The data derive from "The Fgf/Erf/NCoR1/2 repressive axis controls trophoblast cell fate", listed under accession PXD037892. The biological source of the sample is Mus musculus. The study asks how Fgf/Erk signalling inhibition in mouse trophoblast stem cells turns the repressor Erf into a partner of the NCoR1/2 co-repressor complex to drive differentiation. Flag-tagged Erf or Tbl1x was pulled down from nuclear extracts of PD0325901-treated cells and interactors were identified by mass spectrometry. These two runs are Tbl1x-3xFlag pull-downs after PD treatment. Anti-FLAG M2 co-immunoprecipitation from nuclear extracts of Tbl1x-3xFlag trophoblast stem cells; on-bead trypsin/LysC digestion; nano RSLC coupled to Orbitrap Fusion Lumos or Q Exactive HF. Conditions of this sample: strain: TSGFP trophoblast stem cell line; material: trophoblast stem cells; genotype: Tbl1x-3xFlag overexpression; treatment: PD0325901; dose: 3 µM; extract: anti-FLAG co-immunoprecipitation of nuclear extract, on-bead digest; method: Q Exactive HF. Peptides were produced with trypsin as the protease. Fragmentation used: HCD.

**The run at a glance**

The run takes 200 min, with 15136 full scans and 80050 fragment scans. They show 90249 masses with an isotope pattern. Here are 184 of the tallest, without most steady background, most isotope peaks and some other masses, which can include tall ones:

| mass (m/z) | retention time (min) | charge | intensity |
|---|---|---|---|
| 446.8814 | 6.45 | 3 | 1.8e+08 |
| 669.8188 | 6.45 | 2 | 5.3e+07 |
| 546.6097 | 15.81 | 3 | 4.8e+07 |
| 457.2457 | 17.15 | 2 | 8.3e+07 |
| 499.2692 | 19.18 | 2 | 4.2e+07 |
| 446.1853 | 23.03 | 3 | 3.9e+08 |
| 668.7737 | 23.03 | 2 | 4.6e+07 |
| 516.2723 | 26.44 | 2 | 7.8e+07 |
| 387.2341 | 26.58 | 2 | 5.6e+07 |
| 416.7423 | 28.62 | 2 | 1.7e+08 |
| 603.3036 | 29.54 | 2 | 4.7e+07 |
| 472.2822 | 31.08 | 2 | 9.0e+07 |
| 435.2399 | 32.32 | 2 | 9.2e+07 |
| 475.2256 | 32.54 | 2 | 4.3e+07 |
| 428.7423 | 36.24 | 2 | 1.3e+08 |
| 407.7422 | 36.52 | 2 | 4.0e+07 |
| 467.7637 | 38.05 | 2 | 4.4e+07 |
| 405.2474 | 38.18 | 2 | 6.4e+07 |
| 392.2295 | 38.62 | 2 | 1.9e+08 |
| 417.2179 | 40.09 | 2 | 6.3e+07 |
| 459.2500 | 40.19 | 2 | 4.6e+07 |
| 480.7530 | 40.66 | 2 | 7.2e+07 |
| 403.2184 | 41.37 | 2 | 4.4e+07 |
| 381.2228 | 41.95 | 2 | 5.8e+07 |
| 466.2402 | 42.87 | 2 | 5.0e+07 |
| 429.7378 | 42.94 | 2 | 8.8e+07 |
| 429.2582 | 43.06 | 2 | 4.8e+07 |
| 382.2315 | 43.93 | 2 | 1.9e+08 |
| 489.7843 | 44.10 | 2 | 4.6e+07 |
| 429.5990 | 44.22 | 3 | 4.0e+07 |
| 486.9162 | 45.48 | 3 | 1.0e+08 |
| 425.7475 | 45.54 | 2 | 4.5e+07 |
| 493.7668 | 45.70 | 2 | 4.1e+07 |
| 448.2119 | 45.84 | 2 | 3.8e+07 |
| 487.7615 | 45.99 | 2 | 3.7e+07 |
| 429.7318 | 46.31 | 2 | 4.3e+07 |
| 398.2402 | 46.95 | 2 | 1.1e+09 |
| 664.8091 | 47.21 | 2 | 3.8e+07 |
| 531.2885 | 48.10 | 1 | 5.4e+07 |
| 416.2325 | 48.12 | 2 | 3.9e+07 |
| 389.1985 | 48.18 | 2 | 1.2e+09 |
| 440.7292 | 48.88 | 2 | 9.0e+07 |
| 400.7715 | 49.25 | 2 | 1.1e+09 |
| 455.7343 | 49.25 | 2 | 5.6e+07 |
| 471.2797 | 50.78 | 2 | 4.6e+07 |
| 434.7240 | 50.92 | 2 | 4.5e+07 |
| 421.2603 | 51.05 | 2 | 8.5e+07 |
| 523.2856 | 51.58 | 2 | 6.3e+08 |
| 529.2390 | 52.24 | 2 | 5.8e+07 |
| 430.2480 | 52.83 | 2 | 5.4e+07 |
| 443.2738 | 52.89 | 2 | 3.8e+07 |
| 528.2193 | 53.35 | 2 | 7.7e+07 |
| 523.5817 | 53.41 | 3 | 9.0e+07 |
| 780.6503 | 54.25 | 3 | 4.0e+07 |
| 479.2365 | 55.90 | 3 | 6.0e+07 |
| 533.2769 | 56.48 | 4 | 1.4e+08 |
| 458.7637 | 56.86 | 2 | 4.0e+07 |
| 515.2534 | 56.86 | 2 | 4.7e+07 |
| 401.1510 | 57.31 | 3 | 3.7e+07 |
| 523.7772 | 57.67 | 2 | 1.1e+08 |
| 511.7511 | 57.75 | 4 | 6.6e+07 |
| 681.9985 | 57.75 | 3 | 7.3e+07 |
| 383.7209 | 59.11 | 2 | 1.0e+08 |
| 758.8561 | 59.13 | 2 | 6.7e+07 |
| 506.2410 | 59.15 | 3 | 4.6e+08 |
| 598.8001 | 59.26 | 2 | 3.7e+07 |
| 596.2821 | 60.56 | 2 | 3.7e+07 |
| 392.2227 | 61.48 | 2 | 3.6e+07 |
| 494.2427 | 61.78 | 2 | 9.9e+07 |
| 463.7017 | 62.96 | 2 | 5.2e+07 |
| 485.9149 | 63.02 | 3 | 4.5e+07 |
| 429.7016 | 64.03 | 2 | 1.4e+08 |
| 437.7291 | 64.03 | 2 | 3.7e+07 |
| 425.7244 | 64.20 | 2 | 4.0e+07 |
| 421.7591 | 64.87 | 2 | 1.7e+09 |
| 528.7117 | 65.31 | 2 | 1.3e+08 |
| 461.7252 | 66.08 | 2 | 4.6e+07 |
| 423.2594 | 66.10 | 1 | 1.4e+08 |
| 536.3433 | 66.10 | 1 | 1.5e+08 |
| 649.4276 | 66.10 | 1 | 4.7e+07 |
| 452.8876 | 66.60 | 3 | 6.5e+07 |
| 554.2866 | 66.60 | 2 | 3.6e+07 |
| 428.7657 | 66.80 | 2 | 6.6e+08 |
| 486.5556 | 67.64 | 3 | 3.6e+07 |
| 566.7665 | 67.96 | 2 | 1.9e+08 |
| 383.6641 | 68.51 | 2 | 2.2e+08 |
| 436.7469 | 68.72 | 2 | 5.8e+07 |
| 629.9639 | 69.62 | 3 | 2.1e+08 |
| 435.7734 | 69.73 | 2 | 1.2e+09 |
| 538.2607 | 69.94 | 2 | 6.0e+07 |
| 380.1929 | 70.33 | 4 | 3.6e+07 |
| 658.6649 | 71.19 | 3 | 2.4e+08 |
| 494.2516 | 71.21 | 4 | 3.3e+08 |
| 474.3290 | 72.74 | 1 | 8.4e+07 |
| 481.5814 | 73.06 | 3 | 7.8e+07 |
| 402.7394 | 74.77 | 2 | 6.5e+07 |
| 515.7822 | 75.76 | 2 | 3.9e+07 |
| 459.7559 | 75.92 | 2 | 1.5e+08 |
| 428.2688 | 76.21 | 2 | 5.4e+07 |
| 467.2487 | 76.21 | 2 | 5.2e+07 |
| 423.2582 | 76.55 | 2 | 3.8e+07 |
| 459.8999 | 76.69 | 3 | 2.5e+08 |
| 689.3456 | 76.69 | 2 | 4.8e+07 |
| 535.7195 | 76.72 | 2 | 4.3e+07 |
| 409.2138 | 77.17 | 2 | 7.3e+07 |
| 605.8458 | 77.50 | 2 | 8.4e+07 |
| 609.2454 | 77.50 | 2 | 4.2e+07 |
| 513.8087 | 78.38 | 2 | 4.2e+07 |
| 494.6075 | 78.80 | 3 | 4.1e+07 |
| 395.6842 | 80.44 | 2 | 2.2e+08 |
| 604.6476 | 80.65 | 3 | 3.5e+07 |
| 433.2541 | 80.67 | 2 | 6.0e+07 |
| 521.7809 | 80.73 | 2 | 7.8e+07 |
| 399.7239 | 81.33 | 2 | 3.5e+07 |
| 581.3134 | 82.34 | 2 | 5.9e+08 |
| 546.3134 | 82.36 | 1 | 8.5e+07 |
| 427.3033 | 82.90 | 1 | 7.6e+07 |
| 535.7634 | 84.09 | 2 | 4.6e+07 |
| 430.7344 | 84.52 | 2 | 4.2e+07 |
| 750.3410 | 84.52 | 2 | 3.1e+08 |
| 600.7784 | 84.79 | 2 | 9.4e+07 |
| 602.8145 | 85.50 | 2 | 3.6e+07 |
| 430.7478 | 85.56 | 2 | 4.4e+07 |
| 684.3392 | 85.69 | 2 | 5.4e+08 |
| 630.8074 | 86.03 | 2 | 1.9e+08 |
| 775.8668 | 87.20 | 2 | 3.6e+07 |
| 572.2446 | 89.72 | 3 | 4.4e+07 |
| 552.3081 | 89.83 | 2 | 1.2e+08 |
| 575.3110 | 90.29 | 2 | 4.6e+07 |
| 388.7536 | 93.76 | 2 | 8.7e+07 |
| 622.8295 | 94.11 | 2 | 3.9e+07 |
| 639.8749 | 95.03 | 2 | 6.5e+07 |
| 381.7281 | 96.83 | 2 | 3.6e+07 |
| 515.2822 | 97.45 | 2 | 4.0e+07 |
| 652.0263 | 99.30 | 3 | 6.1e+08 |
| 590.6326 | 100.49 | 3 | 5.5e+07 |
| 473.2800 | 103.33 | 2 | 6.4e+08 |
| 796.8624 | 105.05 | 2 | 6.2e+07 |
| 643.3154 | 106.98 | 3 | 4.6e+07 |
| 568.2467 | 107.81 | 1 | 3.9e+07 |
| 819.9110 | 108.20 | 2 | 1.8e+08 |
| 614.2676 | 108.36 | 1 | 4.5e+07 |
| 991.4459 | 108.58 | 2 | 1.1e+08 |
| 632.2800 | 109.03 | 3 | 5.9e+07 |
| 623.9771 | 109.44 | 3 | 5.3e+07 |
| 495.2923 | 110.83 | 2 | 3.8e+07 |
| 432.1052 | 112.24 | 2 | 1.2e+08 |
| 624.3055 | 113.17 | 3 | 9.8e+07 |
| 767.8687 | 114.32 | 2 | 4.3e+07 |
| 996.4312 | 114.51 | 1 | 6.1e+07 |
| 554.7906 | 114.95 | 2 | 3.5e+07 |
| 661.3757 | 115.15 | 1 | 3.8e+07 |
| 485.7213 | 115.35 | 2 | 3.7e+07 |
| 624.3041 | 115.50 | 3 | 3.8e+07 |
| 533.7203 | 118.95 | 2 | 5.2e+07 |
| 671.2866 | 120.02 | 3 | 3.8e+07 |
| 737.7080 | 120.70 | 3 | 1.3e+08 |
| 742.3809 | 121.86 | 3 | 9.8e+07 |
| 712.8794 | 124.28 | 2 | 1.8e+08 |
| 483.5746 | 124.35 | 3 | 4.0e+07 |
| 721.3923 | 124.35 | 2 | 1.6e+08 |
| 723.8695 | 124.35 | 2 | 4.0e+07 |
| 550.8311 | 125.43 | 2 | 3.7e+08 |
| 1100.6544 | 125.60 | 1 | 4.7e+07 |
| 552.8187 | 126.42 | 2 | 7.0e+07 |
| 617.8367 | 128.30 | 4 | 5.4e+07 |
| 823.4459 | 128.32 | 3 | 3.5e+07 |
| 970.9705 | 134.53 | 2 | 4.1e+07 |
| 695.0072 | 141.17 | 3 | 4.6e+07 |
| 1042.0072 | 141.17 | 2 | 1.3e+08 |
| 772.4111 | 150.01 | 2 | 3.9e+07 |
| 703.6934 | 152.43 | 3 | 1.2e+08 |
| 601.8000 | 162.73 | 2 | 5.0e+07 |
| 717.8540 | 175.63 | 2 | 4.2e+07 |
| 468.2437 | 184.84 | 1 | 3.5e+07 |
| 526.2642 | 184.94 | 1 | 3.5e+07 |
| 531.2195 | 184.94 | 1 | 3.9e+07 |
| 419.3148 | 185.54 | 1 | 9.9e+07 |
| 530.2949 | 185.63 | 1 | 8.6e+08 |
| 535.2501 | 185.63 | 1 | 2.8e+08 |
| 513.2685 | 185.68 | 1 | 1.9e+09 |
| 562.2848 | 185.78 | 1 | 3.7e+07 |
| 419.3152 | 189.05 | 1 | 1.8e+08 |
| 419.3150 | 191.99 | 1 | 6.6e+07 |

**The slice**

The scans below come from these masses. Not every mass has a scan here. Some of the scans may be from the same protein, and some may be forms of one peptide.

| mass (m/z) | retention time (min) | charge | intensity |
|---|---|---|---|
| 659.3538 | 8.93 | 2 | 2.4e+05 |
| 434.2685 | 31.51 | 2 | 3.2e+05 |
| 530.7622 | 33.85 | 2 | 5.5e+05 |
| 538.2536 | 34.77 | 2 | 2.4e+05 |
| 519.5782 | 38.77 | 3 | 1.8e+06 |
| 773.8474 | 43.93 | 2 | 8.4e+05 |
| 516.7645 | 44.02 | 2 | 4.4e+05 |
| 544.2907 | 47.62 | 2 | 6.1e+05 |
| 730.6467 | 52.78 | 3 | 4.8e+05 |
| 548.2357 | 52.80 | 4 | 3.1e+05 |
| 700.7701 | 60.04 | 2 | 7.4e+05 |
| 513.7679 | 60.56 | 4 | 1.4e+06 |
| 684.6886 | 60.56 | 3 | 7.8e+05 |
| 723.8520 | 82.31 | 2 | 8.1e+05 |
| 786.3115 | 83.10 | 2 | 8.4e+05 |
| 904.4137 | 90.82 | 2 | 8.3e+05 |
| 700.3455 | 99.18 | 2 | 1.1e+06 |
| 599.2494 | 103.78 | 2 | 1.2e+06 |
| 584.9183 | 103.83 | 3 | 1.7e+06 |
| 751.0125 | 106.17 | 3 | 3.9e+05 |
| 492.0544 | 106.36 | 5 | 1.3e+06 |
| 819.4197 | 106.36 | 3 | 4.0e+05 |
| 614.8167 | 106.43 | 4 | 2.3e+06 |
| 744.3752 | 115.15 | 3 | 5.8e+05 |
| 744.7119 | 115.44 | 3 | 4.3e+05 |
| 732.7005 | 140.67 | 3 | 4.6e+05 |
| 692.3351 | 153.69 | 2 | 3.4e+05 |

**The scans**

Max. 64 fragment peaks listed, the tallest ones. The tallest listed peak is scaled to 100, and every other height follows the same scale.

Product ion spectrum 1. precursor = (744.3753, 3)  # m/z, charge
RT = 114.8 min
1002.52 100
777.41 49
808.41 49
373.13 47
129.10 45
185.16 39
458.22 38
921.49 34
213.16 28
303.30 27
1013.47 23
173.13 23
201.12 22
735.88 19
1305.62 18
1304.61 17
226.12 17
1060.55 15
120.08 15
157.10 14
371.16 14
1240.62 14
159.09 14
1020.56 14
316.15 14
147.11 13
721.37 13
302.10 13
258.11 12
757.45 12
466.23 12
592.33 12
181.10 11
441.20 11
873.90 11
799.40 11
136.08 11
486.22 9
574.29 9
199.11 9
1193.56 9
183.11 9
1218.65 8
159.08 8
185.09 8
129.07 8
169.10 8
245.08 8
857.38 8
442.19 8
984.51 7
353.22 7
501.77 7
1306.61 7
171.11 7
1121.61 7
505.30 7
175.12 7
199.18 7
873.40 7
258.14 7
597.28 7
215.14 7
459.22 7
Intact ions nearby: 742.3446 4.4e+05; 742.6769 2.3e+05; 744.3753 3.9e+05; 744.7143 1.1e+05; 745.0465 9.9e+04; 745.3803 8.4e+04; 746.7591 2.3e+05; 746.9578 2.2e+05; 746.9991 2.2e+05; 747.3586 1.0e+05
Annotated peaks: 147.11: y1 +K; 505.30: y5; 592.33: y6 +S; 721.37: y7 +E; 808.41: y8 +S; 921.49: y9 +L; 1020.56: y10 +V; 1121.61: y11 +T; 1218.65: y12 +P; 157.10: b2 +GV; 1013.47: b10; 201.12: y4-NH3++; 1193.56: b12-H2O; 597.28: b12-H2O++; 129.10: a2; 258.14: int VGT; 159.09: Imm-W
Sequence: GVGTGDKPDWPTVLSESSATVK (90%)
Source protein: Spindlin interactor and repressor of chromatin-binding protein (Spindoc, Q05AH6)

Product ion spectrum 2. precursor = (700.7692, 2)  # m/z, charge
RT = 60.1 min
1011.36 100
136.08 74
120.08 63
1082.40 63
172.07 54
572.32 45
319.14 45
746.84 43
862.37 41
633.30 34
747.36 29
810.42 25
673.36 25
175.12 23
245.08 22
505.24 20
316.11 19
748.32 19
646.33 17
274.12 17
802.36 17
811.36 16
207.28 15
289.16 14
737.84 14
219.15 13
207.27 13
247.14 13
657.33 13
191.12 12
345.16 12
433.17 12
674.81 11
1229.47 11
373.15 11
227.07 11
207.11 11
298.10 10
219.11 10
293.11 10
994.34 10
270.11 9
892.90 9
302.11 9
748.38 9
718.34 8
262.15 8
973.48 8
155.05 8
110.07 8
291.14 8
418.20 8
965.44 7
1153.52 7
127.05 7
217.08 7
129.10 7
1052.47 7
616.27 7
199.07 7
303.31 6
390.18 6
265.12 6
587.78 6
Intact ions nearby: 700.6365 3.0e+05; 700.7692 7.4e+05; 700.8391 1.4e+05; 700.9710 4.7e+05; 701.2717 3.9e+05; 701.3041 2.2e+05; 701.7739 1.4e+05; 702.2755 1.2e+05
Annotated peaks: 175.12: y1 +R; 289.16: y2 +N; 418.20: y3 +E; 505.24: y4 +S; 633.30: y5 +Q; 862.37: y7 +ND; 1011.36: y8 +C(+45.99); 1082.40: y9 +A; 1229.47: y10 +F; 172.07: b2 +GN; 319.14: b3 +F; 390.18: b4 +A; 616.27: y5-NH3; 994.34: y8-NH3; 155.05: b2-NH3; 302.11: b3-NH3; 373.15: b4-NH3; 291.14: a3; 191.12: int FA-CO; 199.07: int SE-H2O; 217.08: int SE; 219.11: int FA; 120.08: Imm-F
Sequence: GNFAC(+45.99)NDQSENR (99%)
Source protein: SR-related CTD-associated factor 11 (Scaf11, E9PZM7)

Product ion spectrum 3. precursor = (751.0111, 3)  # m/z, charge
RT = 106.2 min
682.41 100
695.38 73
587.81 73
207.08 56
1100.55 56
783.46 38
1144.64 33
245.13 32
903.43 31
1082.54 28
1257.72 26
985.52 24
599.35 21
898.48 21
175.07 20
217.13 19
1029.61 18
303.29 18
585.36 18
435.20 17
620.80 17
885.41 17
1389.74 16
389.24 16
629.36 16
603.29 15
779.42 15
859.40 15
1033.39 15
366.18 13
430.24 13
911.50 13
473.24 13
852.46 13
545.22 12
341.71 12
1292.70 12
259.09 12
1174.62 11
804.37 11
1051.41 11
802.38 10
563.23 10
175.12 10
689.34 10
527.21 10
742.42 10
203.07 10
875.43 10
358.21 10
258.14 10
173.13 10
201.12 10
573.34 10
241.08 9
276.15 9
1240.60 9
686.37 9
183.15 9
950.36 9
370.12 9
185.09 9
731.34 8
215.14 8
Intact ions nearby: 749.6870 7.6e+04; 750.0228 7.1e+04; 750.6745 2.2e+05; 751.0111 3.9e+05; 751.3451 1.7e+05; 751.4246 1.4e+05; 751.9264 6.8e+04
Annotated peaks: 276.15: y2 +EK; 389.24: y3 +L; 585.36: y5 +PV; 682.41: y6 +P; 341.71: y6++; 783.46: y7 +T; 898.48: y8 +D; 985.52: y9 +S; 1100.55: y10 +D; 175.07: b2 +SS; 563.23: b6; 950.36: b9 +EEE; 1051.41: b10 +T; 258.14: y2-H2O; 1082.54: y10-H2O; 885.41: y16-NH3++; 545.22: b6-H2O; 1033.39: b10-H2O
Sequence: SSSDSVEEETVDSDTPPVLEK isolated at M+1 (99%)
Source protein: SR-related CTD-associated factor 11 (Scaf11, E9PZM7)

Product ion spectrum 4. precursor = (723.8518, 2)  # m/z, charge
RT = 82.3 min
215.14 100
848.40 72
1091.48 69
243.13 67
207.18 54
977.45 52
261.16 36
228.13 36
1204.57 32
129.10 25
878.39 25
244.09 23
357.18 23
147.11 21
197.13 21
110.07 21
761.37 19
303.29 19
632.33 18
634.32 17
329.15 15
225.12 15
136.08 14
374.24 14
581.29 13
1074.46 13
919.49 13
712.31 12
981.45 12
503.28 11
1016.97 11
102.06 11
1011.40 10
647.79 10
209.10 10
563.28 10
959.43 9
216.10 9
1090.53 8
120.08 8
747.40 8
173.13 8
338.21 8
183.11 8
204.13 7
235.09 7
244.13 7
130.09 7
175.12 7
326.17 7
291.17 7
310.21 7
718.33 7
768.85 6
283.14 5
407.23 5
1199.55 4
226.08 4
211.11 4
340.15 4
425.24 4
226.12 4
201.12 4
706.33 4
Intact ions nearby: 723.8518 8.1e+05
Annotated peaks: 147.11: y1 +K; 261.16: y2 +N; 374.24: y3 +I; 503.28: y4 +E; 632.33: y5 +E; 761.37: y6 +E; 848.40: y7 +S; 977.45: y8 +E; 1091.48: y9 +N; 1204.57: y10 +L; 243.13: b2 +EL; 129.10: y1-H2O; 130.09: y1-NH3; 244.13: y2-NH3; 959.43: y8-H2O; 1074.46: y9-NH3; 225.12: b2-H2O; 338.21: b3-H2O; 581.29: b5-H2O; 102.06: a1; 215.14: a2; 216.10: int NE-CO; 226.08: int NE-H2O; 228.13: int LN; 244.09: int NE; 357.18: int LNE
Sequence: ELLNESEEEINK (99%)
Source protein: Kinetochore protein NDC80 homolog (Ndc80, Q9D0F1)

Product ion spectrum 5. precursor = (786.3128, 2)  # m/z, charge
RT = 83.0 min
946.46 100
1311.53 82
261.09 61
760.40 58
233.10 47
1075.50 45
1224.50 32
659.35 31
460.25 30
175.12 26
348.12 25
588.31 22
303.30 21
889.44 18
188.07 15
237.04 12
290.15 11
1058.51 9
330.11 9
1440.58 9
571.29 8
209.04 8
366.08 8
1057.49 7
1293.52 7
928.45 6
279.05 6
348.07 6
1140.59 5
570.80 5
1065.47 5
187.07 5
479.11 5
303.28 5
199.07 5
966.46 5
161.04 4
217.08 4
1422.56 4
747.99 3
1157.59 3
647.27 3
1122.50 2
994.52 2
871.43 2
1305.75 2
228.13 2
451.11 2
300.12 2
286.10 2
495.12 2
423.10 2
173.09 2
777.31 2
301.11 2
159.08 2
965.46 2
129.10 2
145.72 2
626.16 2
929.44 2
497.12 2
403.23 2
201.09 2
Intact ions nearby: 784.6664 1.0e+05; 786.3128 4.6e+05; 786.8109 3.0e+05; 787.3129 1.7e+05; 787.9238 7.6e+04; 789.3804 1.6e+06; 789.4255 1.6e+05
Annotated peaks: 175.12: y1 +R; 290.15: y2 +D; 403.23: y3 +L; 460.25: y4 +G; 588.31: y5 +Q; 659.35: y6 +A; 760.40: y7 +T; 889.44: y8 +E; 946.46: y9 +G; 1075.50: y10 +E; 1224.50: y11 +C(+45.99); 1311.53: y12 +S; 1440.58: y13 +E; 261.09: b2 +ME; 348.12: b3 +S; 497.12: b4 +C(+45.99); 626.16: b5 +E; 571.29: y5-NH3; 871.43: y8-H2O; 928.45: y9-H2O; 929.44: y9-NH3; 1057.49: y10-H2O; 1293.52: y12-H2O; 647.27: y12-H2O++; 1422.56: y13-H2O; 330.11: b3-H2O; 479.11: b4-H2O; 233.10: a2; 777.31: precursor-H2O++; 159.08: int EG-CO; 173.09: int TA; 187.07: int EG; 199.07: int ES-H2O; 209.04: int SC(+45.99)-CO; 217.08: int ES; 237.04: int SC(+45.99); 279.05: int C(+45.99)E; 348.07: int ESC(+45.99)-H2O; 366.08: int ESC(+45.99); 423.10: int SC(+45.99)EG; 495.12: int ESC(+45.99)E
Sequence: MESC(+45.99)EGETAQGLDR (99%)
Source protein: SR-related CTD-associated factor 11 (Scaf11, E9PZM7)

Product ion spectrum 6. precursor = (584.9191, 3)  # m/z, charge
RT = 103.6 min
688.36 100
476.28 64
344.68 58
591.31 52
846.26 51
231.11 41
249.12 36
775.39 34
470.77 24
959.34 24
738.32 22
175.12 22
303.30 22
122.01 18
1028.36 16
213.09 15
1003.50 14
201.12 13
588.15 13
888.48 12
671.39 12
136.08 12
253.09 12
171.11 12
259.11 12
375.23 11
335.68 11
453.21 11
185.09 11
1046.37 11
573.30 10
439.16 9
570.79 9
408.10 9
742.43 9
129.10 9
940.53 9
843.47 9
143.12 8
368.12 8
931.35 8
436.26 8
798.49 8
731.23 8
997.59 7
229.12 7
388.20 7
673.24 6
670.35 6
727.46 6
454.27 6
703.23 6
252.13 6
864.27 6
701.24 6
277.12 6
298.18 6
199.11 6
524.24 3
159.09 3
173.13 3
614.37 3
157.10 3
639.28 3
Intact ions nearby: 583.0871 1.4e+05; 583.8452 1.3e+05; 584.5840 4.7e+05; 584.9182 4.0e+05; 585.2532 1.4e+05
Annotated peaks: 175.12: y1 +R; 375.23: y3 +SL; 476.28: y4 +T; 591.31: y5 +D; 688.36: y6 +P; 344.68: y6++; 775.39: y7 +S; 388.20: y7++; 888.48: y8 +I; 1003.50: y9 +D; 570.79: y10++ +H; 738.32: y13++ +C(+45.99)AD; 277.12: b2 +EF; 864.27: b7; 573.30: y5-H2O; 670.35: y6-H2O; 335.68: y6-H2O++; 259.11: b2-H2O; 408.10: b3-H2O; 731.23: b6-H2O; 846.26: b7-H2O; 959.34: b8-H2O; 1046.37: b9-H2O; 249.12: a2; 157.10: int SP-CO; 173.13: int IS-CO; 185.09: int SP; 201.12: int IS; 213.09: int PD; 229.12: int DI; 253.09: int DH; 298.18: int ISP; 368.12: int DHD; 439.16: int ADHD; 453.21: int HDIS
Sequence: EFC(+45.99)ADHDISPDTSLR isolated at M+1 (99%)
Source protein: SR-related CTD-associated factor 11 (Scaf11, E9PZM7)

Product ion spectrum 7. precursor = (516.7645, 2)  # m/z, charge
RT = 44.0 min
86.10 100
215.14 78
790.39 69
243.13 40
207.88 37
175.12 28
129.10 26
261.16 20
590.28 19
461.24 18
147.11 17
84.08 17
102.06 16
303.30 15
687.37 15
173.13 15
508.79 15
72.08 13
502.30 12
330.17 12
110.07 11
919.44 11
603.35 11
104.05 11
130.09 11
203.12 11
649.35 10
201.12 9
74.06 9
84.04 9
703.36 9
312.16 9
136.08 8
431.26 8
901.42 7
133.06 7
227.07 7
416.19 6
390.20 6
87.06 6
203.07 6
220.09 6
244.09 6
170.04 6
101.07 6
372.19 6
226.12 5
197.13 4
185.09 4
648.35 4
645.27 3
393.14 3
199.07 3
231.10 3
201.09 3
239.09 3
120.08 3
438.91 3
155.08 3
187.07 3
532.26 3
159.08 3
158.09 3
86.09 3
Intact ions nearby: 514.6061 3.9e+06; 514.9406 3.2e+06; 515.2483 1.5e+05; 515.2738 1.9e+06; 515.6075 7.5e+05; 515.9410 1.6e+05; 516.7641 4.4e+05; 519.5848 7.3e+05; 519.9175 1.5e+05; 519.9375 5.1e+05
Annotated peaks: 147.11: y1 +K; 261.16: y2 +N; 390.20: y3 +E; 461.24: y4 +A; 590.28: y5 +E; 703.36: y6 +L; 790.39: y7 +S; 919.44: y8 +E; 243.13: b2 +LE; 330.17: b3 +S; 129.10: y1-H2O; 130.09: y1-NH3; 372.19: y3-H2O; 901.42: y8-H2O; 312.16: b3-H2O; 215.14: a2; 173.13: int SL-CO; 201.09: int EA; 201.12: int SL; 244.09: int EN; 84.04: Imm-E-H2O; 84.08: Imm-K-NH3; 86.10: Imm-L/I; 87.06: Imm-N; 102.06: Imm-E
Sequence: LESLEAENK (99%)
Source protein: Kinetochore protein NDC80 homolog (Ndc80, Q9D0F1)

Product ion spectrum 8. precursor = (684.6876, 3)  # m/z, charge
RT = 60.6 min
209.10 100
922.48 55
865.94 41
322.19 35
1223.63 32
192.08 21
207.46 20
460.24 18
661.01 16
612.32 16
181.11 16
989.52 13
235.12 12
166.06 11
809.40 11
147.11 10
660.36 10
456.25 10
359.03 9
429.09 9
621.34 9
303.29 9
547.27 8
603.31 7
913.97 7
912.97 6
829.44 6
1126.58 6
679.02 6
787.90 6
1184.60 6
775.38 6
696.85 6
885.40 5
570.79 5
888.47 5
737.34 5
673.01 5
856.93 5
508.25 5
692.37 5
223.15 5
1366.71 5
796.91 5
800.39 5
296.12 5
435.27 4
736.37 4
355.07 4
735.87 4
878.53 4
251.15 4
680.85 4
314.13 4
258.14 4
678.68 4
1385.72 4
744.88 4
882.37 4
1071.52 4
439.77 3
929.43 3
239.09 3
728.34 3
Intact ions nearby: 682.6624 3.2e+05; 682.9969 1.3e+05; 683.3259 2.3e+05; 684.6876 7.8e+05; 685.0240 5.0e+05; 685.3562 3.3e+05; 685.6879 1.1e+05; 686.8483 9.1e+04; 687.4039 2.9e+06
Annotated peaks: 147.11: y1 +K; 460.24: y4 +PSE; 547.27: y5 +S; 660.36: y6 +L; 775.38: y7 +D; 888.47: y8 +L; 989.52: y9 +T; 1126.58: y10 +H; 1223.63: y11 +P; 612.32: y11++; 680.85: y12++ +H; 744.88: y13++ +Q; 809.40: y14++ +E; 865.94: y15++ +L; 922.48: y16++ +I; 661.01: y17+++ +H; 209.10: b2 +AH; 322.19: b3 +I; 435.27: b4 +L; 692.37: b6 +EQ; 829.44: b7 +H; 696.85: b12++; 796.91: b14++ +LS; 258.14: y2-H2O; 603.31: y11-H2O++; 735.87: y13-H2O++; 736.37: y13-NH3++; 800.39: y14-H2O++; 856.93: y15-H2O++; 913.97: y16-NH3++; 787.90: b14-H2O++; 181.11: a2; 678.68: precursor-H2O+++; 679.02: precursor-NH3+++; 223.15: int HI-CO; 235.12: int HP; 251.15: int HI; 296.12: int PSE-H2O; 314.13: int PSE; 508.25: int LEQH
Sequence: AHILEQHPHTLDLSPSEK (99%)
Source protein: Spindlin interactor and repressor of chromatin-binding protein (Spindoc, Q05AH6)

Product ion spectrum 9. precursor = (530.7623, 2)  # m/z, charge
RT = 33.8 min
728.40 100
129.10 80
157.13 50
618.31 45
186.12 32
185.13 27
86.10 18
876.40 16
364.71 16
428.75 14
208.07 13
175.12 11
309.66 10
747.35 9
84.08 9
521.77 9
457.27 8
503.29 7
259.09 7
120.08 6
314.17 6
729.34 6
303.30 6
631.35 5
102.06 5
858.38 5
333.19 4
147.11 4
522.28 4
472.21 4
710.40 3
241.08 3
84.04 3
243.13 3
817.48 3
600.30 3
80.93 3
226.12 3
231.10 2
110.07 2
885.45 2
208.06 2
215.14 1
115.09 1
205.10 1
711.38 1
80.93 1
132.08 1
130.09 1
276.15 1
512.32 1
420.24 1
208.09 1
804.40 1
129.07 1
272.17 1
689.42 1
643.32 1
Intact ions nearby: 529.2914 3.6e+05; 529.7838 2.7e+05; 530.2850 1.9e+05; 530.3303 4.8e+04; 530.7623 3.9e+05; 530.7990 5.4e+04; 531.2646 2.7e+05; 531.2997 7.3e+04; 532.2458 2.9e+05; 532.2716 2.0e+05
Annotated peaks: 147.11: y1 +K; 276.15: y2 +E; 618.31: y6; 309.66: y6++; 747.35: y7 +E; 876.40: y8 +E; 185.13: b2 +AL; 314.17: b3 +E; 129.10: y1-H2O; 130.09: y1-NH3; 600.30: y6-H2O; 729.34: y7-H2O; 858.38: y8-H2O; 157.13: a2; 472.21: int PGSTE; 84.04: Imm-E-H2O; 84.08: Imm-K-NH3; 86.10: Imm-L/I; 102.06: Imm-E
Sequence: ALEEPGSTEK (99%)
Source protein: SR-related CTD-associated factor 11 (Scaf11, E9PZM7)

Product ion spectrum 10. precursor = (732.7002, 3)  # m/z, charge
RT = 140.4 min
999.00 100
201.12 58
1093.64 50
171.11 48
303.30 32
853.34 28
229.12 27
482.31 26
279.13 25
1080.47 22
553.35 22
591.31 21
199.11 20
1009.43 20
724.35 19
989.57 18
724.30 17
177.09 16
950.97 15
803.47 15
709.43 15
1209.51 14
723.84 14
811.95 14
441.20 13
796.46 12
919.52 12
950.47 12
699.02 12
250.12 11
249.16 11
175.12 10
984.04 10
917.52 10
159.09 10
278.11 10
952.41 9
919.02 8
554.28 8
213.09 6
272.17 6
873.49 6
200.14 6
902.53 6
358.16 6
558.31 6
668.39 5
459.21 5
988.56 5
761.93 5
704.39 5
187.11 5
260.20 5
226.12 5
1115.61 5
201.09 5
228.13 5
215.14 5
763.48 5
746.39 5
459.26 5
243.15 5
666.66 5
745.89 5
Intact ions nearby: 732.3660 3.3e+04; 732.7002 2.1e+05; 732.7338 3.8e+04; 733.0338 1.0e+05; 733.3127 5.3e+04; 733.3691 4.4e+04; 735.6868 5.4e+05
Annotated peaks: 260.20: y2 +LK; 724.30: y6; 853.34: y7 +E; 952.41: y8 +V; 1009.43: y9 +G; 1080.47: y10 +A; 1209.51: y11 +E; 950.47: y17++; 999.00: y18++ +P; 199.11: b2 +TP; 873.49: b8; 1115.61: b10 +LE; 558.31: b10++; 171.11: a2; 228.13: int AGV; 950.97: y17++ iso1
Sequence: TPPPRPNLLEAGVEGC(+45.99)EELK isolated at M+1 (99%)
Source protein: Spindlin interactor and repressor of chromatin-binding protein (Spindoc, Q05AH6)

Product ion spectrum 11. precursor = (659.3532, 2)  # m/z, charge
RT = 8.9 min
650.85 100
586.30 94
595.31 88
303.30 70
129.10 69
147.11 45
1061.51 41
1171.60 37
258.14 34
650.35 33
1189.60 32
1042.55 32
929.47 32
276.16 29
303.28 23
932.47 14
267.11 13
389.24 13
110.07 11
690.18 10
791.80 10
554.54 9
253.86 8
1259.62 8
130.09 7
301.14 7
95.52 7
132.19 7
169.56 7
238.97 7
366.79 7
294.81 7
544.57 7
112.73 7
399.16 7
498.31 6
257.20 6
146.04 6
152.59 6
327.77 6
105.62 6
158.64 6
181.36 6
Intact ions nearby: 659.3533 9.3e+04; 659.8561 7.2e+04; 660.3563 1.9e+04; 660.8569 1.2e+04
Annotated peaks: no ion series assigned
Sequence: unknown

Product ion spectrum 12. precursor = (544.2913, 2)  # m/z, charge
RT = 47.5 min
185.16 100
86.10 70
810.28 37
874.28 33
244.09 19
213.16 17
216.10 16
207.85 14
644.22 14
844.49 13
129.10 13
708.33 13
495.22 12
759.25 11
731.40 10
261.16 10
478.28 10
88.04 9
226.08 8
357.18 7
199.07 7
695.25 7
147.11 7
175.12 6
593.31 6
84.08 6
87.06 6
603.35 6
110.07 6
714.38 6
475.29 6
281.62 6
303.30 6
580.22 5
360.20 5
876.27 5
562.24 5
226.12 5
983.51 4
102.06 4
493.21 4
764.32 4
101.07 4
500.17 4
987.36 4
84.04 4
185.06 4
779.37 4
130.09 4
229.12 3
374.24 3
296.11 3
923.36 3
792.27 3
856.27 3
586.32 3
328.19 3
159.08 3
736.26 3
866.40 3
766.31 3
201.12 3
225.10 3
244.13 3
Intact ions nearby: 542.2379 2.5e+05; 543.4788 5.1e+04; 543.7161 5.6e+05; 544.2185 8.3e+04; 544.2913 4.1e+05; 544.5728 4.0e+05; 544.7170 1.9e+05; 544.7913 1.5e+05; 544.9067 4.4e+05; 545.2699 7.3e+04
Annotated peaks: 147.11: y1 +K; 261.16: y2 +N; 374.24: y3 +I; 475.29: y4 +T; 603.35: y5 +Q; 731.40: y6 +Q; 844.49: y7 +L; 244.09: b2 +NE; 357.18: b3 +L; 129.10: y1-H2O; 130.09: y1-NH3; 244.13: y2-NH3; 586.32: y5-NH3; 714.38: y6-NH3; 226.08: b2-H2O; 87.06: a1; 216.10: a2; 84.04: Imm-E-H2O; 84.08: Imm-K-NH3; 86.10: Imm-L/I; 101.07: Imm-Q; 102.06: Imm-E
Sequence: NELQQTINK (99%)
Source protein: Kinetochore protein NDC80 homolog (Ndc80, Q9D0F1)

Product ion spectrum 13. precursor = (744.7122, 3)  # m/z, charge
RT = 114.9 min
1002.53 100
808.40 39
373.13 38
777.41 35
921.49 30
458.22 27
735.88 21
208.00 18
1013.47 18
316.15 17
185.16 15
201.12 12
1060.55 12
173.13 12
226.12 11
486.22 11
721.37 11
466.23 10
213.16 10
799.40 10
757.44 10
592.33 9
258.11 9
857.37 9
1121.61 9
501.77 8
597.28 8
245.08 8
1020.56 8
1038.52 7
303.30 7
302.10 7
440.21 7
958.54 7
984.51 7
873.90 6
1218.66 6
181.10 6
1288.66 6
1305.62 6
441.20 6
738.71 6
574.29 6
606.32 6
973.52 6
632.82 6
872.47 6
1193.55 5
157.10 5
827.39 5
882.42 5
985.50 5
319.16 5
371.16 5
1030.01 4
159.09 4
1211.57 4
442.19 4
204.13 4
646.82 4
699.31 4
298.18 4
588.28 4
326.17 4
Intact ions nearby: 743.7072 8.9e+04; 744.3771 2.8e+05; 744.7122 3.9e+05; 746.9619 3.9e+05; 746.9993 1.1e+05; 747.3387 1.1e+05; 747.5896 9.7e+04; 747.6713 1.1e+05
Annotated peaks: 592.33: y6; 721.37: y7 +E; 808.40: y8 +S; 921.49: y9 +L; 1020.56: y10 +V; 1121.61: y11 +T; 1218.66: y12 +P; 157.10: b2 +GV; 827.39: b9; 1013.47: b10 +W; 1211.57: b12 +PT; 201.12: y4-NH3++; 1193.55: b12-H2O; 597.28: b12-H2O++; 646.82: b13-H2O++; 799.40: a9; 298.18: int PTV; 159.09: Imm-W
Sequence: GVGTGDKPDWPTVLSESSATVK isolated at M+1 (90%)
Source protein: Spindlin interactor and repressor of chromatin-binding protein (Spindoc, Q05AH6)

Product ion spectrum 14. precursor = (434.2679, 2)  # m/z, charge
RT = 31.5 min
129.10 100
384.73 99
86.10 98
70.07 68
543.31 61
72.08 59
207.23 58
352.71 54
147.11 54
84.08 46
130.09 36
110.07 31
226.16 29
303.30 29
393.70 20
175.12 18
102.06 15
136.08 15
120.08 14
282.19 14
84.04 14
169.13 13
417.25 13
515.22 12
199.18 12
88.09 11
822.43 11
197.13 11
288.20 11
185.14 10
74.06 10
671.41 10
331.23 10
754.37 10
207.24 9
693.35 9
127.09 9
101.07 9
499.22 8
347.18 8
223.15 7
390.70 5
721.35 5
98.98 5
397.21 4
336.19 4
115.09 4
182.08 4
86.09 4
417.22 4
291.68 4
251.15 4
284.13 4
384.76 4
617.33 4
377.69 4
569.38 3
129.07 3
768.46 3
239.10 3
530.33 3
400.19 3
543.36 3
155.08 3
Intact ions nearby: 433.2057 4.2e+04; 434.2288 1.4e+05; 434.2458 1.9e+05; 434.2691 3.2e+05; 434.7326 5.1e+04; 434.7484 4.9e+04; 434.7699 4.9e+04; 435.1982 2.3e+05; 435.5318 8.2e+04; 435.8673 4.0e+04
Annotated peaks: 147.11: y1 +K; 331.23: y3 +AL; 543.31: y5 +PD; 671.41: y6 +K; 768.46: y7 +P; 384.73: y7++; 197.13: b2 +VP; 129.10: y1-H2O; 130.09: y1-NH3; 169.13: a2; 226.16: int PK; 284.13: int PDA; 397.21: int PDAL; 70.07: Imm-P; 72.08: Imm-V; 84.08: Imm-K-NH3; 86.10: Imm-L/I
Sequence: VPKPDALK (65%)
Source protein: Protein PRRC2A (Prrc2a, Q7TSC1), if the peptide is right

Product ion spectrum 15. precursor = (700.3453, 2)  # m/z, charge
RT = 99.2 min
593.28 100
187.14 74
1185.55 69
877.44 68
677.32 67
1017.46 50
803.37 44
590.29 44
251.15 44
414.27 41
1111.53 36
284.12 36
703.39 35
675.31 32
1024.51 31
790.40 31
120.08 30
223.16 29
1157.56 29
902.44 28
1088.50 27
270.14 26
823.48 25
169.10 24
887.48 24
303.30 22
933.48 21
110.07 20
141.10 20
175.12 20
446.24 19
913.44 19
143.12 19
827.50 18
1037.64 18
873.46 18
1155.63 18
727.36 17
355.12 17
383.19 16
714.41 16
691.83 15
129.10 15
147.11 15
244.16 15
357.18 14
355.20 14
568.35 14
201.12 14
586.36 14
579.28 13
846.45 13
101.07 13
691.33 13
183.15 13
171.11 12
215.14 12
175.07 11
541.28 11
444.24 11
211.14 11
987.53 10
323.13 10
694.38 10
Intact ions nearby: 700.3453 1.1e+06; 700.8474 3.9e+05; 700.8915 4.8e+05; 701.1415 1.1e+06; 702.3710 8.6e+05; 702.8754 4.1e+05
Annotated peaks: 175.12: y1 +R; 675.31: y5; 803.37: y6 +Q; 902.44: y7 +V; 1017.46: y8 +D; 1088.50: y9 +A; 1185.55: y10 +P; 593.28: y10++; 215.14: b2 +TL; 187.14: a2; 691.83: precursor-NH3++; 284.12: int PAD; 383.19: int PADV; 101.07: Imm-Q
Sequence: TLPADVQSYYSR (99%)
Source protein: SR-related CTD-associated factor 11 (Scaf11, E9PZM7)

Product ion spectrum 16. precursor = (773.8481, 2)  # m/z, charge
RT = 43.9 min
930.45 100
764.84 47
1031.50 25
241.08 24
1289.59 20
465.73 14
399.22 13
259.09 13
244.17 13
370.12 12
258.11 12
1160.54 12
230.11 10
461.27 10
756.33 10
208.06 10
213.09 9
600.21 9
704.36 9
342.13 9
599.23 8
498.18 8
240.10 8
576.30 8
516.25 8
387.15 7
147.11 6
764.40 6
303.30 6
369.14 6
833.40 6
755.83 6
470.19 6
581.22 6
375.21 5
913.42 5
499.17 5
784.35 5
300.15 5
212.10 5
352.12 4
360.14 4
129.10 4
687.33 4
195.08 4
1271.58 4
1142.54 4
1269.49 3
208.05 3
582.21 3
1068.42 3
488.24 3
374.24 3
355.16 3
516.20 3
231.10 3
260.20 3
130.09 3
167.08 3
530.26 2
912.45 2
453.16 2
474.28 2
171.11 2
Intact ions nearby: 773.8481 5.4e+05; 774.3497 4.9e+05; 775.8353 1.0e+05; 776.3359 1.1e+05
Annotated peaks: 147.11: y1 +K; 260.20: y2 +L; 374.24: y3 +N; 461.27: y4 +S; 576.30: y5 +D; 704.36: y6 +Q; 833.40: y7 +E; 930.45: y8 +P; 465.73: y8++; 1031.50: y9 +T; 516.25: y9++; 1160.54: y10 +E; 1289.59: y11 +E; 258.11: b2 +QE; 387.15: b3 +E; 516.20: b4 +E; 129.10: y1-H2O; 130.09: y1-NH3; 687.33: y6-NH3; 912.45: y8-H2O; 913.42: y8-NH3; 1142.54: y10-H2O; 1271.58: y11-H2O; 240.10: b2-H2O; 241.08: b2-NH3; 369.14: b3-H2O; 370.12: b3-NH3; 498.18: b4-H2O; 499.17: b4-NH3; 599.23: b5-H2O; 600.21: b5-NH3; 1068.42: b9-H2O; 1269.49: b11-H2O; 230.11: a2; 764.84: precursor-H2O++; 213.09: int ET-H2O; 231.10: int ET; 259.09: int EE; 342.13: int EET-H2O; 355.16: int PEQ; 360.14: int EET; 470.19: int PEQD
Sequence: QEEETPEQDSNLK (99%)
Source protein: SR-related CTD-associated factor 11 (Scaf11, E9PZM7)

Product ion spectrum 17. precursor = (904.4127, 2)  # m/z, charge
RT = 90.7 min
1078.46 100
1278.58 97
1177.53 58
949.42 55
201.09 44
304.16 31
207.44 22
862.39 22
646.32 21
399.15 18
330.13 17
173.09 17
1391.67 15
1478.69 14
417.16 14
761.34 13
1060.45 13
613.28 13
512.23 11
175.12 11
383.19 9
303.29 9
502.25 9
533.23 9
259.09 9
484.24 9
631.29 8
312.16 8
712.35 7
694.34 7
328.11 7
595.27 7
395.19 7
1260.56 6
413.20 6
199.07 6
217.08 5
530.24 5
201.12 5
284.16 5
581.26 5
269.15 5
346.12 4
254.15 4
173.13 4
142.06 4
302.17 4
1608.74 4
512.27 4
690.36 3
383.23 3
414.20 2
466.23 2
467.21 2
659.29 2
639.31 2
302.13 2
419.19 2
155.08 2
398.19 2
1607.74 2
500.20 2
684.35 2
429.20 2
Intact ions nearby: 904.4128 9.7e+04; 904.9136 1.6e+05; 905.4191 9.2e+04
Annotated peaks: 175.12: y1 +R; 304.16: y2 +E; 419.19: y3 +D; 533.23: y4 +N; 646.32: y5 +L; 761.34: y6 +D; 862.39: y7 +T; 949.42: y8 +S; 1078.46: y9 +E; 1177.53: y10 +V; 1278.58: y11 +T; 1391.67: y12 +L; 1478.69: y13 +S; 1607.74: y14 +E; 201.09: b2 +AE; 330.13: b3 +E; 417.16: b4 +S; 530.24: b5 +L; 631.29: b6 +T; 1060.45: y9-H2O; 1260.56: y11-H2O; 399.15: b4-H2O; 512.23: b5-H2O; 613.28: b6-H2O; 712.35: b7-H2O; 173.09: a2; 302.13: a3; 502.25: a5; 173.13: int SL-CO; 199.07: int ES-H2O; 201.12: int SL; 217.08: int ES; 259.09: int EE; 284.16: int SLT-H2O; 302.17: int SLT; 328.11: int EES-H2O; 346.12: int EES; 1608.74: y14 iso1
Sequence: AEESLTVESTDLNDER (99%)
Source protein: SR-related CTD-associated factor 11 (Scaf11, E9PZM7)

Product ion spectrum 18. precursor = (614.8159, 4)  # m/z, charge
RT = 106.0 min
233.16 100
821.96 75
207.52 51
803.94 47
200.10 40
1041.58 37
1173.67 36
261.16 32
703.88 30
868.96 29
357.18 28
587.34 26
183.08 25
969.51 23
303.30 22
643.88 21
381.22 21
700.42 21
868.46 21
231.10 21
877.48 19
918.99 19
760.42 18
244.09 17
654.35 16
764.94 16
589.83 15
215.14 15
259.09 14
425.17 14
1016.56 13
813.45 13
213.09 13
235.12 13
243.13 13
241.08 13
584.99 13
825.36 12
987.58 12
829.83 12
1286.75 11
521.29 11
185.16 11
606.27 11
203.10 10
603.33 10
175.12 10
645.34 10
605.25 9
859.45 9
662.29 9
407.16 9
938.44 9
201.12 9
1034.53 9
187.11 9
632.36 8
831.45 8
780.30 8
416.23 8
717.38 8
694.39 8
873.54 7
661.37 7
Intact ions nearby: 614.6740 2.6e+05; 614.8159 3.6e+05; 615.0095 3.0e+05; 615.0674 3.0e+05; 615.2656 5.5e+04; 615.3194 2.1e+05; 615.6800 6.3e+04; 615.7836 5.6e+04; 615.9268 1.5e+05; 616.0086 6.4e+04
Annotated peaks: 381.22: y3 +PHK; 694.39: y6 +AEL; 831.45: y7 +H; 416.23: y7++; 1041.58: y9 +PI; 521.29: y9++; 589.83: y10++ +H; 654.35: y11++ +E; 703.88: y12++ +V; 760.42: y13++ +L; 803.94: y14++ +S; 868.46: y15++ +E; 918.99: y16++ +T; 969.51: y17++ +T; 261.16: b2 +FL; 813.45: y7-H2O; 645.34: y11-H2O++; 859.45: y15-H2O++; 233.16: a2; 661.37: int PIHAEL; 868.96: y15++ iso1
Sequence: FLEETTESLVEHPIHAELPHK (99%)
Source protein: SR-related CTD-associated factor 11 (Scaf11, E9PZM7)
Further peaks fit a co-eluting peptide: AQNELIWNIKDELKK/3 at m/z 614.68, with 200.10: b2; 632.36: y5; 873.54: y7; 987.58: y8; 1173.67: y9; 1286.75: y10

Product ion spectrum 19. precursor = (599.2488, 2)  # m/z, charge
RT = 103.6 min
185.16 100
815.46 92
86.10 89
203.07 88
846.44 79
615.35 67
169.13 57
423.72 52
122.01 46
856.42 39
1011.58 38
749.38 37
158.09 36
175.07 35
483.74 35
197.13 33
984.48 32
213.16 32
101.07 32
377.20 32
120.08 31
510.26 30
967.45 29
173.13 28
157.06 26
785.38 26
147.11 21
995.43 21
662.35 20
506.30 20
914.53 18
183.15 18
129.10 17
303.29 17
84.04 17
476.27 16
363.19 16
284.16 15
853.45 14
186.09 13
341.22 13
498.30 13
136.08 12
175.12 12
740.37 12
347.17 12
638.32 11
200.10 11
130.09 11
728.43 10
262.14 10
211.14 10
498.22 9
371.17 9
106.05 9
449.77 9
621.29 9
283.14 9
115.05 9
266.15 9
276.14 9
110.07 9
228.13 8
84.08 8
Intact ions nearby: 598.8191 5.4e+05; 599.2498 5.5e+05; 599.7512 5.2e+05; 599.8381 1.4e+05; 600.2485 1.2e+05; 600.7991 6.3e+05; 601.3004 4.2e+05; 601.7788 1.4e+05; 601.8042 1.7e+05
Annotated peaks: 147.11: y1 +K; 377.20: y3 +TE; 476.27: y4 +V; 662.35: y5 +W; 749.38: y6 +S; 846.44: y7 +P; 423.72: y7++; 995.43: y8 +C(+45.99); 498.22: y8++; 203.07: b2 +SD; 129.10: y1-H2O; 130.09: y1-NH3; 175.07: a2; 371.17: int PSW; 84.04: Imm-E-H2O; 84.08: Imm-K-NH3
Sequence: SDC(+45.99)PSWVTEK (99%)
Source protein: SR-related CTD-associated factor 11 (Scaf11, E9PZM7)

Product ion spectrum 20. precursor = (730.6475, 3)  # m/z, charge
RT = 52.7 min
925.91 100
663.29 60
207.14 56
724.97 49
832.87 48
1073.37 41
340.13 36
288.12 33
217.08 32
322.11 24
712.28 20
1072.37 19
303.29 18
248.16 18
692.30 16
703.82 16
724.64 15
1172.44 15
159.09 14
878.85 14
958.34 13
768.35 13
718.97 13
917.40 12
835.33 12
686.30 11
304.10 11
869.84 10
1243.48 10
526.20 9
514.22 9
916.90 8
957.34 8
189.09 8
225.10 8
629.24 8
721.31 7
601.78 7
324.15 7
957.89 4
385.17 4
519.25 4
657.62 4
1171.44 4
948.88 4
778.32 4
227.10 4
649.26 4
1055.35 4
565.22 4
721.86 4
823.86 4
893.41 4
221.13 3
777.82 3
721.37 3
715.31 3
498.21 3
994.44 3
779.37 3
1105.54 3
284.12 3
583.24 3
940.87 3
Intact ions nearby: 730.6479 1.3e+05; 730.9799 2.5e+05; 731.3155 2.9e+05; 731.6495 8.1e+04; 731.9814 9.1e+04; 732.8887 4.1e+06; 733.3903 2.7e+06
Annotated peaks: 248.16: y2 +TK; 779.37: y7; 893.41: y8 +N; 703.82: y12++; 768.35: y13++ +E; 832.87: y14++ +E; 925.91: y15++ +W; 994.44: y16++ +H; 663.29: y16+++; 692.30: y17+++ +S; 340.13: b3 +DSH; 526.20: b4 +W; 649.26: b10++; 778.32: b13++ +NSG; 835.33: b14++ +N; 878.85: b15++ +S; 823.86: y14-H2O++; 916.90: y15-H2O++; 917.40: y15-NH3++; 322.11: b3-H2O; 869.84: b15-H2O++; 498.21: a4; 724.64: precursor-H2O+++; 724.97: precursor-NH3+++; 225.10: int SH; 324.15: int HW; 159.09: Imm-W
Sequence: DSHWEENRNENSGNSWTK (99%)
Source protein: SR-related CTD-associated factor 11 (Scaf11, E9PZM7)
Further peaks fit a co-eluting peptide: SEAVDSC(+45.99)SDSQER/2 at m/z 729.78, with 217.08: b2; 288.12: b3; 519.25: y4; 721.31: y6; 957.34: y8; 1072.37: y9; 1171.44: y10

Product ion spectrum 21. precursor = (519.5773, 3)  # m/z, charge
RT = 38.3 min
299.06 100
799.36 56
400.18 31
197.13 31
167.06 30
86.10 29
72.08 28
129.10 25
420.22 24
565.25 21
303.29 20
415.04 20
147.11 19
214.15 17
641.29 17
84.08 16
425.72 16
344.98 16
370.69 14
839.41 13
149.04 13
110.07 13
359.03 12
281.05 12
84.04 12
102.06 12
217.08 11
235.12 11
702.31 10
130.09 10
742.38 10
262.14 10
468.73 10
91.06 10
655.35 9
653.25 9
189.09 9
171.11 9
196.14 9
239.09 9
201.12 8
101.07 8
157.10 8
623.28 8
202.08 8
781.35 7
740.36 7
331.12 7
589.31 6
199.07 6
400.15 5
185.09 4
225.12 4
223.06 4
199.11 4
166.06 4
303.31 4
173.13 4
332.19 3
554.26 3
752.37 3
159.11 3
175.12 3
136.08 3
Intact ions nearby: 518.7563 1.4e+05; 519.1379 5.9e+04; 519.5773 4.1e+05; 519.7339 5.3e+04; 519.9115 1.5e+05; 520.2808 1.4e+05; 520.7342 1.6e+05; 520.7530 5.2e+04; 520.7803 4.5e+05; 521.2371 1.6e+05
Annotated peaks: 147.11: y1 +K; 262.14: y2 +D; 565.25: y5 +SSE; 702.31: y6 +H; 799.36: y7 +P; 400.18: y7++; 129.10: y1-H2O; 130.09: y1-NH3; 781.35: y7-H2O; 225.12: b2-NH3; 554.26: b5-H2O; 641.29: b6-H2O; 740.36: b7-H2O; 101.07: a1; 214.15: a2; 331.12: int SEN; 653.25: int PHSSED; 72.08: Imm-V; 84.04: Imm-E-H2O; 84.08: Imm-K-NH3; 86.10: Imm-L/I; 102.06: Imm-E; 110.07: Imm-H
Sequence: QLSENSVPHSSEDK (90%)
Source protein: SR-related CTD-associated factor 11 (Scaf11, E9PZM7)

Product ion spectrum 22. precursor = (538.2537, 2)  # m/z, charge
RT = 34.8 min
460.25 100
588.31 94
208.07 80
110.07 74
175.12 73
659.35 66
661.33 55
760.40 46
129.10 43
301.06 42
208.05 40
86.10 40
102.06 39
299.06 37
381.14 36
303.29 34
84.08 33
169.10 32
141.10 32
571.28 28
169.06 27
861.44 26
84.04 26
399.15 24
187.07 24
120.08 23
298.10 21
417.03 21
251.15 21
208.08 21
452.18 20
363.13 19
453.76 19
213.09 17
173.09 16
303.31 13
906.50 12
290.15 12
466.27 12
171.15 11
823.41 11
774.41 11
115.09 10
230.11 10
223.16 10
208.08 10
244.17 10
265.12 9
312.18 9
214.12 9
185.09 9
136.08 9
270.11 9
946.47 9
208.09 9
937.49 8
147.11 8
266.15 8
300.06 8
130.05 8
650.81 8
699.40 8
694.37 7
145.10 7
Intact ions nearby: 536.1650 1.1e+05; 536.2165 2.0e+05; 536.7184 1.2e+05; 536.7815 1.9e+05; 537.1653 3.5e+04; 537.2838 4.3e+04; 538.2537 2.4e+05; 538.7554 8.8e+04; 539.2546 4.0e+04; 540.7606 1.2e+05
Relative to scan 5, the neutral mass is about 496.12 Da lighter. Shared peaks include scan 5's y1, y2, y4, y5, y6, y7 and y9.
Annotated peaks: 175.12: y1 +R; 290.15: y2 +D; 460.25: y4 +GL; 588.31: y5 +Q; 659.35: y6 +A; 760.40: y7 +T; 946.47: y9 +GE; 187.07: b2 +EG; 571.28: y5-NH3; 169.06: b2-H2O; 298.10: b3-H2O; 399.15: b4-H2O; 102.06: a1; 84.04: Imm-E-H2O; 86.10: Imm-L/I
Sequence: EGETAQGLDR (99%)
Source protein: SR-related CTD-associated factor 11 (Scaf11, E9PZM7)

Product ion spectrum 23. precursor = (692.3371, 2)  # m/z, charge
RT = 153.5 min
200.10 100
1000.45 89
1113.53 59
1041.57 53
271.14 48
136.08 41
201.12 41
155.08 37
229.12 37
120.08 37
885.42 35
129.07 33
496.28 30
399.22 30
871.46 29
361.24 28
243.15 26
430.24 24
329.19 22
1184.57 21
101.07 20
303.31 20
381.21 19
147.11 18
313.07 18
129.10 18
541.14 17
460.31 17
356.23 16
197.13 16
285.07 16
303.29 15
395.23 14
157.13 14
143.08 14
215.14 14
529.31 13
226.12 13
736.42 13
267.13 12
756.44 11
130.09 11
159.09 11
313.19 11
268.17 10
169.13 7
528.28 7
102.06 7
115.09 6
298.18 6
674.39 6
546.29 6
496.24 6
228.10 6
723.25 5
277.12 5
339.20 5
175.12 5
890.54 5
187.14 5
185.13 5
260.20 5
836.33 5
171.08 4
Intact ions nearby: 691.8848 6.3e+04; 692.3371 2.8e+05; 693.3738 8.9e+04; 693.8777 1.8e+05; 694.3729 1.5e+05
Annotated peaks: 147.11: y1 +K; 260.20: y2 +L; 361.24: y3 +T; 460.31: y4 +V; 736.42: y6 +FE; 885.42: y7 +C(+45.99); 1000.45: y8 +D; 1113.53: y9 +L; 1184.57: y10 +A; 129.07: b2 +GA; 200.10: b3 +A; 271.14: b4 +A; 129.10: y1-H2O; 130.09: y1-NH3; 101.07: a2; 243.15: a4; 115.09: int AA-CO; 143.08: int AA; 157.13: int AL-CO; 185.13: int AL; 187.14: int TL-CO; 197.13: int TL-H2O; 201.12: int VT; 215.14: int TL; 229.12: int LD; 277.12: int FE; 541.14: int DC(+45.99)FE; 102.06: Imm-E; 120.08: Imm-F
Sequence: GAAALDC(+45.99)FEVTLK (99%)
Source protein: Spindlin interactor and repressor of chromatin-binding protein (Spindoc, Q05AH6)

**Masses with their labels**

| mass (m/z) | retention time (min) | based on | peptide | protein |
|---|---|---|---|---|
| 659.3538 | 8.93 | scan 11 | not assigned | - |
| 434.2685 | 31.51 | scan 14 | VPKPDALK (uncertain) | Prrc2a, if the peptide is right |
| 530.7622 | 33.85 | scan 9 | ALEEPGSTEK | Scaf11 |
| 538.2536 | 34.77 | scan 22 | EGETAQGLDR | Scaf11 |
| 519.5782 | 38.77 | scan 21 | QLSENSVPHSSEDK | Scaf11 |
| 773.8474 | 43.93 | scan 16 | QEEETPEQDSNLK | Scaf11 |
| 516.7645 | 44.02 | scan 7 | LESLEAENK | Ndc80 |
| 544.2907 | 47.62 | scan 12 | NELQQTINK | Ndc80 |
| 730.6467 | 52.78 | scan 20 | DSHWEENRNENSGNSWTK | Scaf11 |
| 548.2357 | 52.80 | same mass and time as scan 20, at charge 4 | DSHWEENRNENSGNSWTK | Scaf11 |
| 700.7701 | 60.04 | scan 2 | GNFAC(+45.99)NDQSENR | Scaf11 |
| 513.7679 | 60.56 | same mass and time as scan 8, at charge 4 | AHILEQHPHTLDLSPSEK | Spindoc |
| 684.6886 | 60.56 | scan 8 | AHILEQHPHTLDLSPSEK | Spindoc |
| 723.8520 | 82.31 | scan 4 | ELLNESEEEINK | Ndc80 |
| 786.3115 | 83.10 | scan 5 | MESC(+45.99)EGETAQGLDR | Scaf11 |
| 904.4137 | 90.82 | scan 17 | AEESLTVESTDLNDER | Scaf11 |
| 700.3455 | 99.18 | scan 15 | TLPADVQSYYSR | Scaf11 |
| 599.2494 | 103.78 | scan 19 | SDC(+45.99)PSWVTEK | Scaf11 |
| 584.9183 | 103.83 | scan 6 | EFC(+45.99)ADHDISPDTSLR isolated at M+1 | Scaf11 |
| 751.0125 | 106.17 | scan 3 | SSSDSVEEETVDSDTPPVLEK isolated at M+1 | Scaf11 |
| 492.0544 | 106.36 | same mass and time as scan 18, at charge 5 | FLEETTESLVEHPIHAELPHK | Scaf11 |
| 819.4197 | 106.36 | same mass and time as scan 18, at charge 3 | FLEETTESLVEHPIHAELPHK | Scaf11 |
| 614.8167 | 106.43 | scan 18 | FLEETTESLVEHPIHAELPHK | Scaf11 |
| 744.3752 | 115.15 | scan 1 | GVGTGDKPDWPTVLSESSATVK | Spindoc |
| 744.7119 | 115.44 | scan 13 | GVGTGDKPDWPTVLSESSATVK isolated at M+1 | Spindoc |
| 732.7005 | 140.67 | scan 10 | TPPPRPNLLEAGVEGC(+45.99)EELK isolated at M+1 | Spindoc |
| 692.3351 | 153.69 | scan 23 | GAAALDC(+45.99)FEVTLK | Spindoc |

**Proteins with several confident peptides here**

- Scans 1, 8, 10, 13 and 23: 4 peptides of Spindlin interactor and repressor of chromatin-binding protein (Spindoc, Q05AH6). These scans cover residues 7-19, 50-69, 109-126 and 351-372 of its 381 residues.
- Scans 2, 3, 5, 6, 9, 15, 16, 17, 18, 19, 20, 21 and 22: 13 peptides of SR-related CTD-associated factor 11 (Scaf11, E9PZM7). These scans cover residues 398-418, 490-504, 569-584, 612-625, 709-729, 772-785, 1043-1052, 1069-1086, 1108-1119, 1170-1181, 1196-1208 and 1446-1455 of its 1456 residues.
- Scans 4, 7 and 12: 3 peptides of Kinetochore protein NDC80 homolog (Ndc80, Q9D0F1). These scans cover residues 265-273, 374-382 and 463-474 of its 642 residues.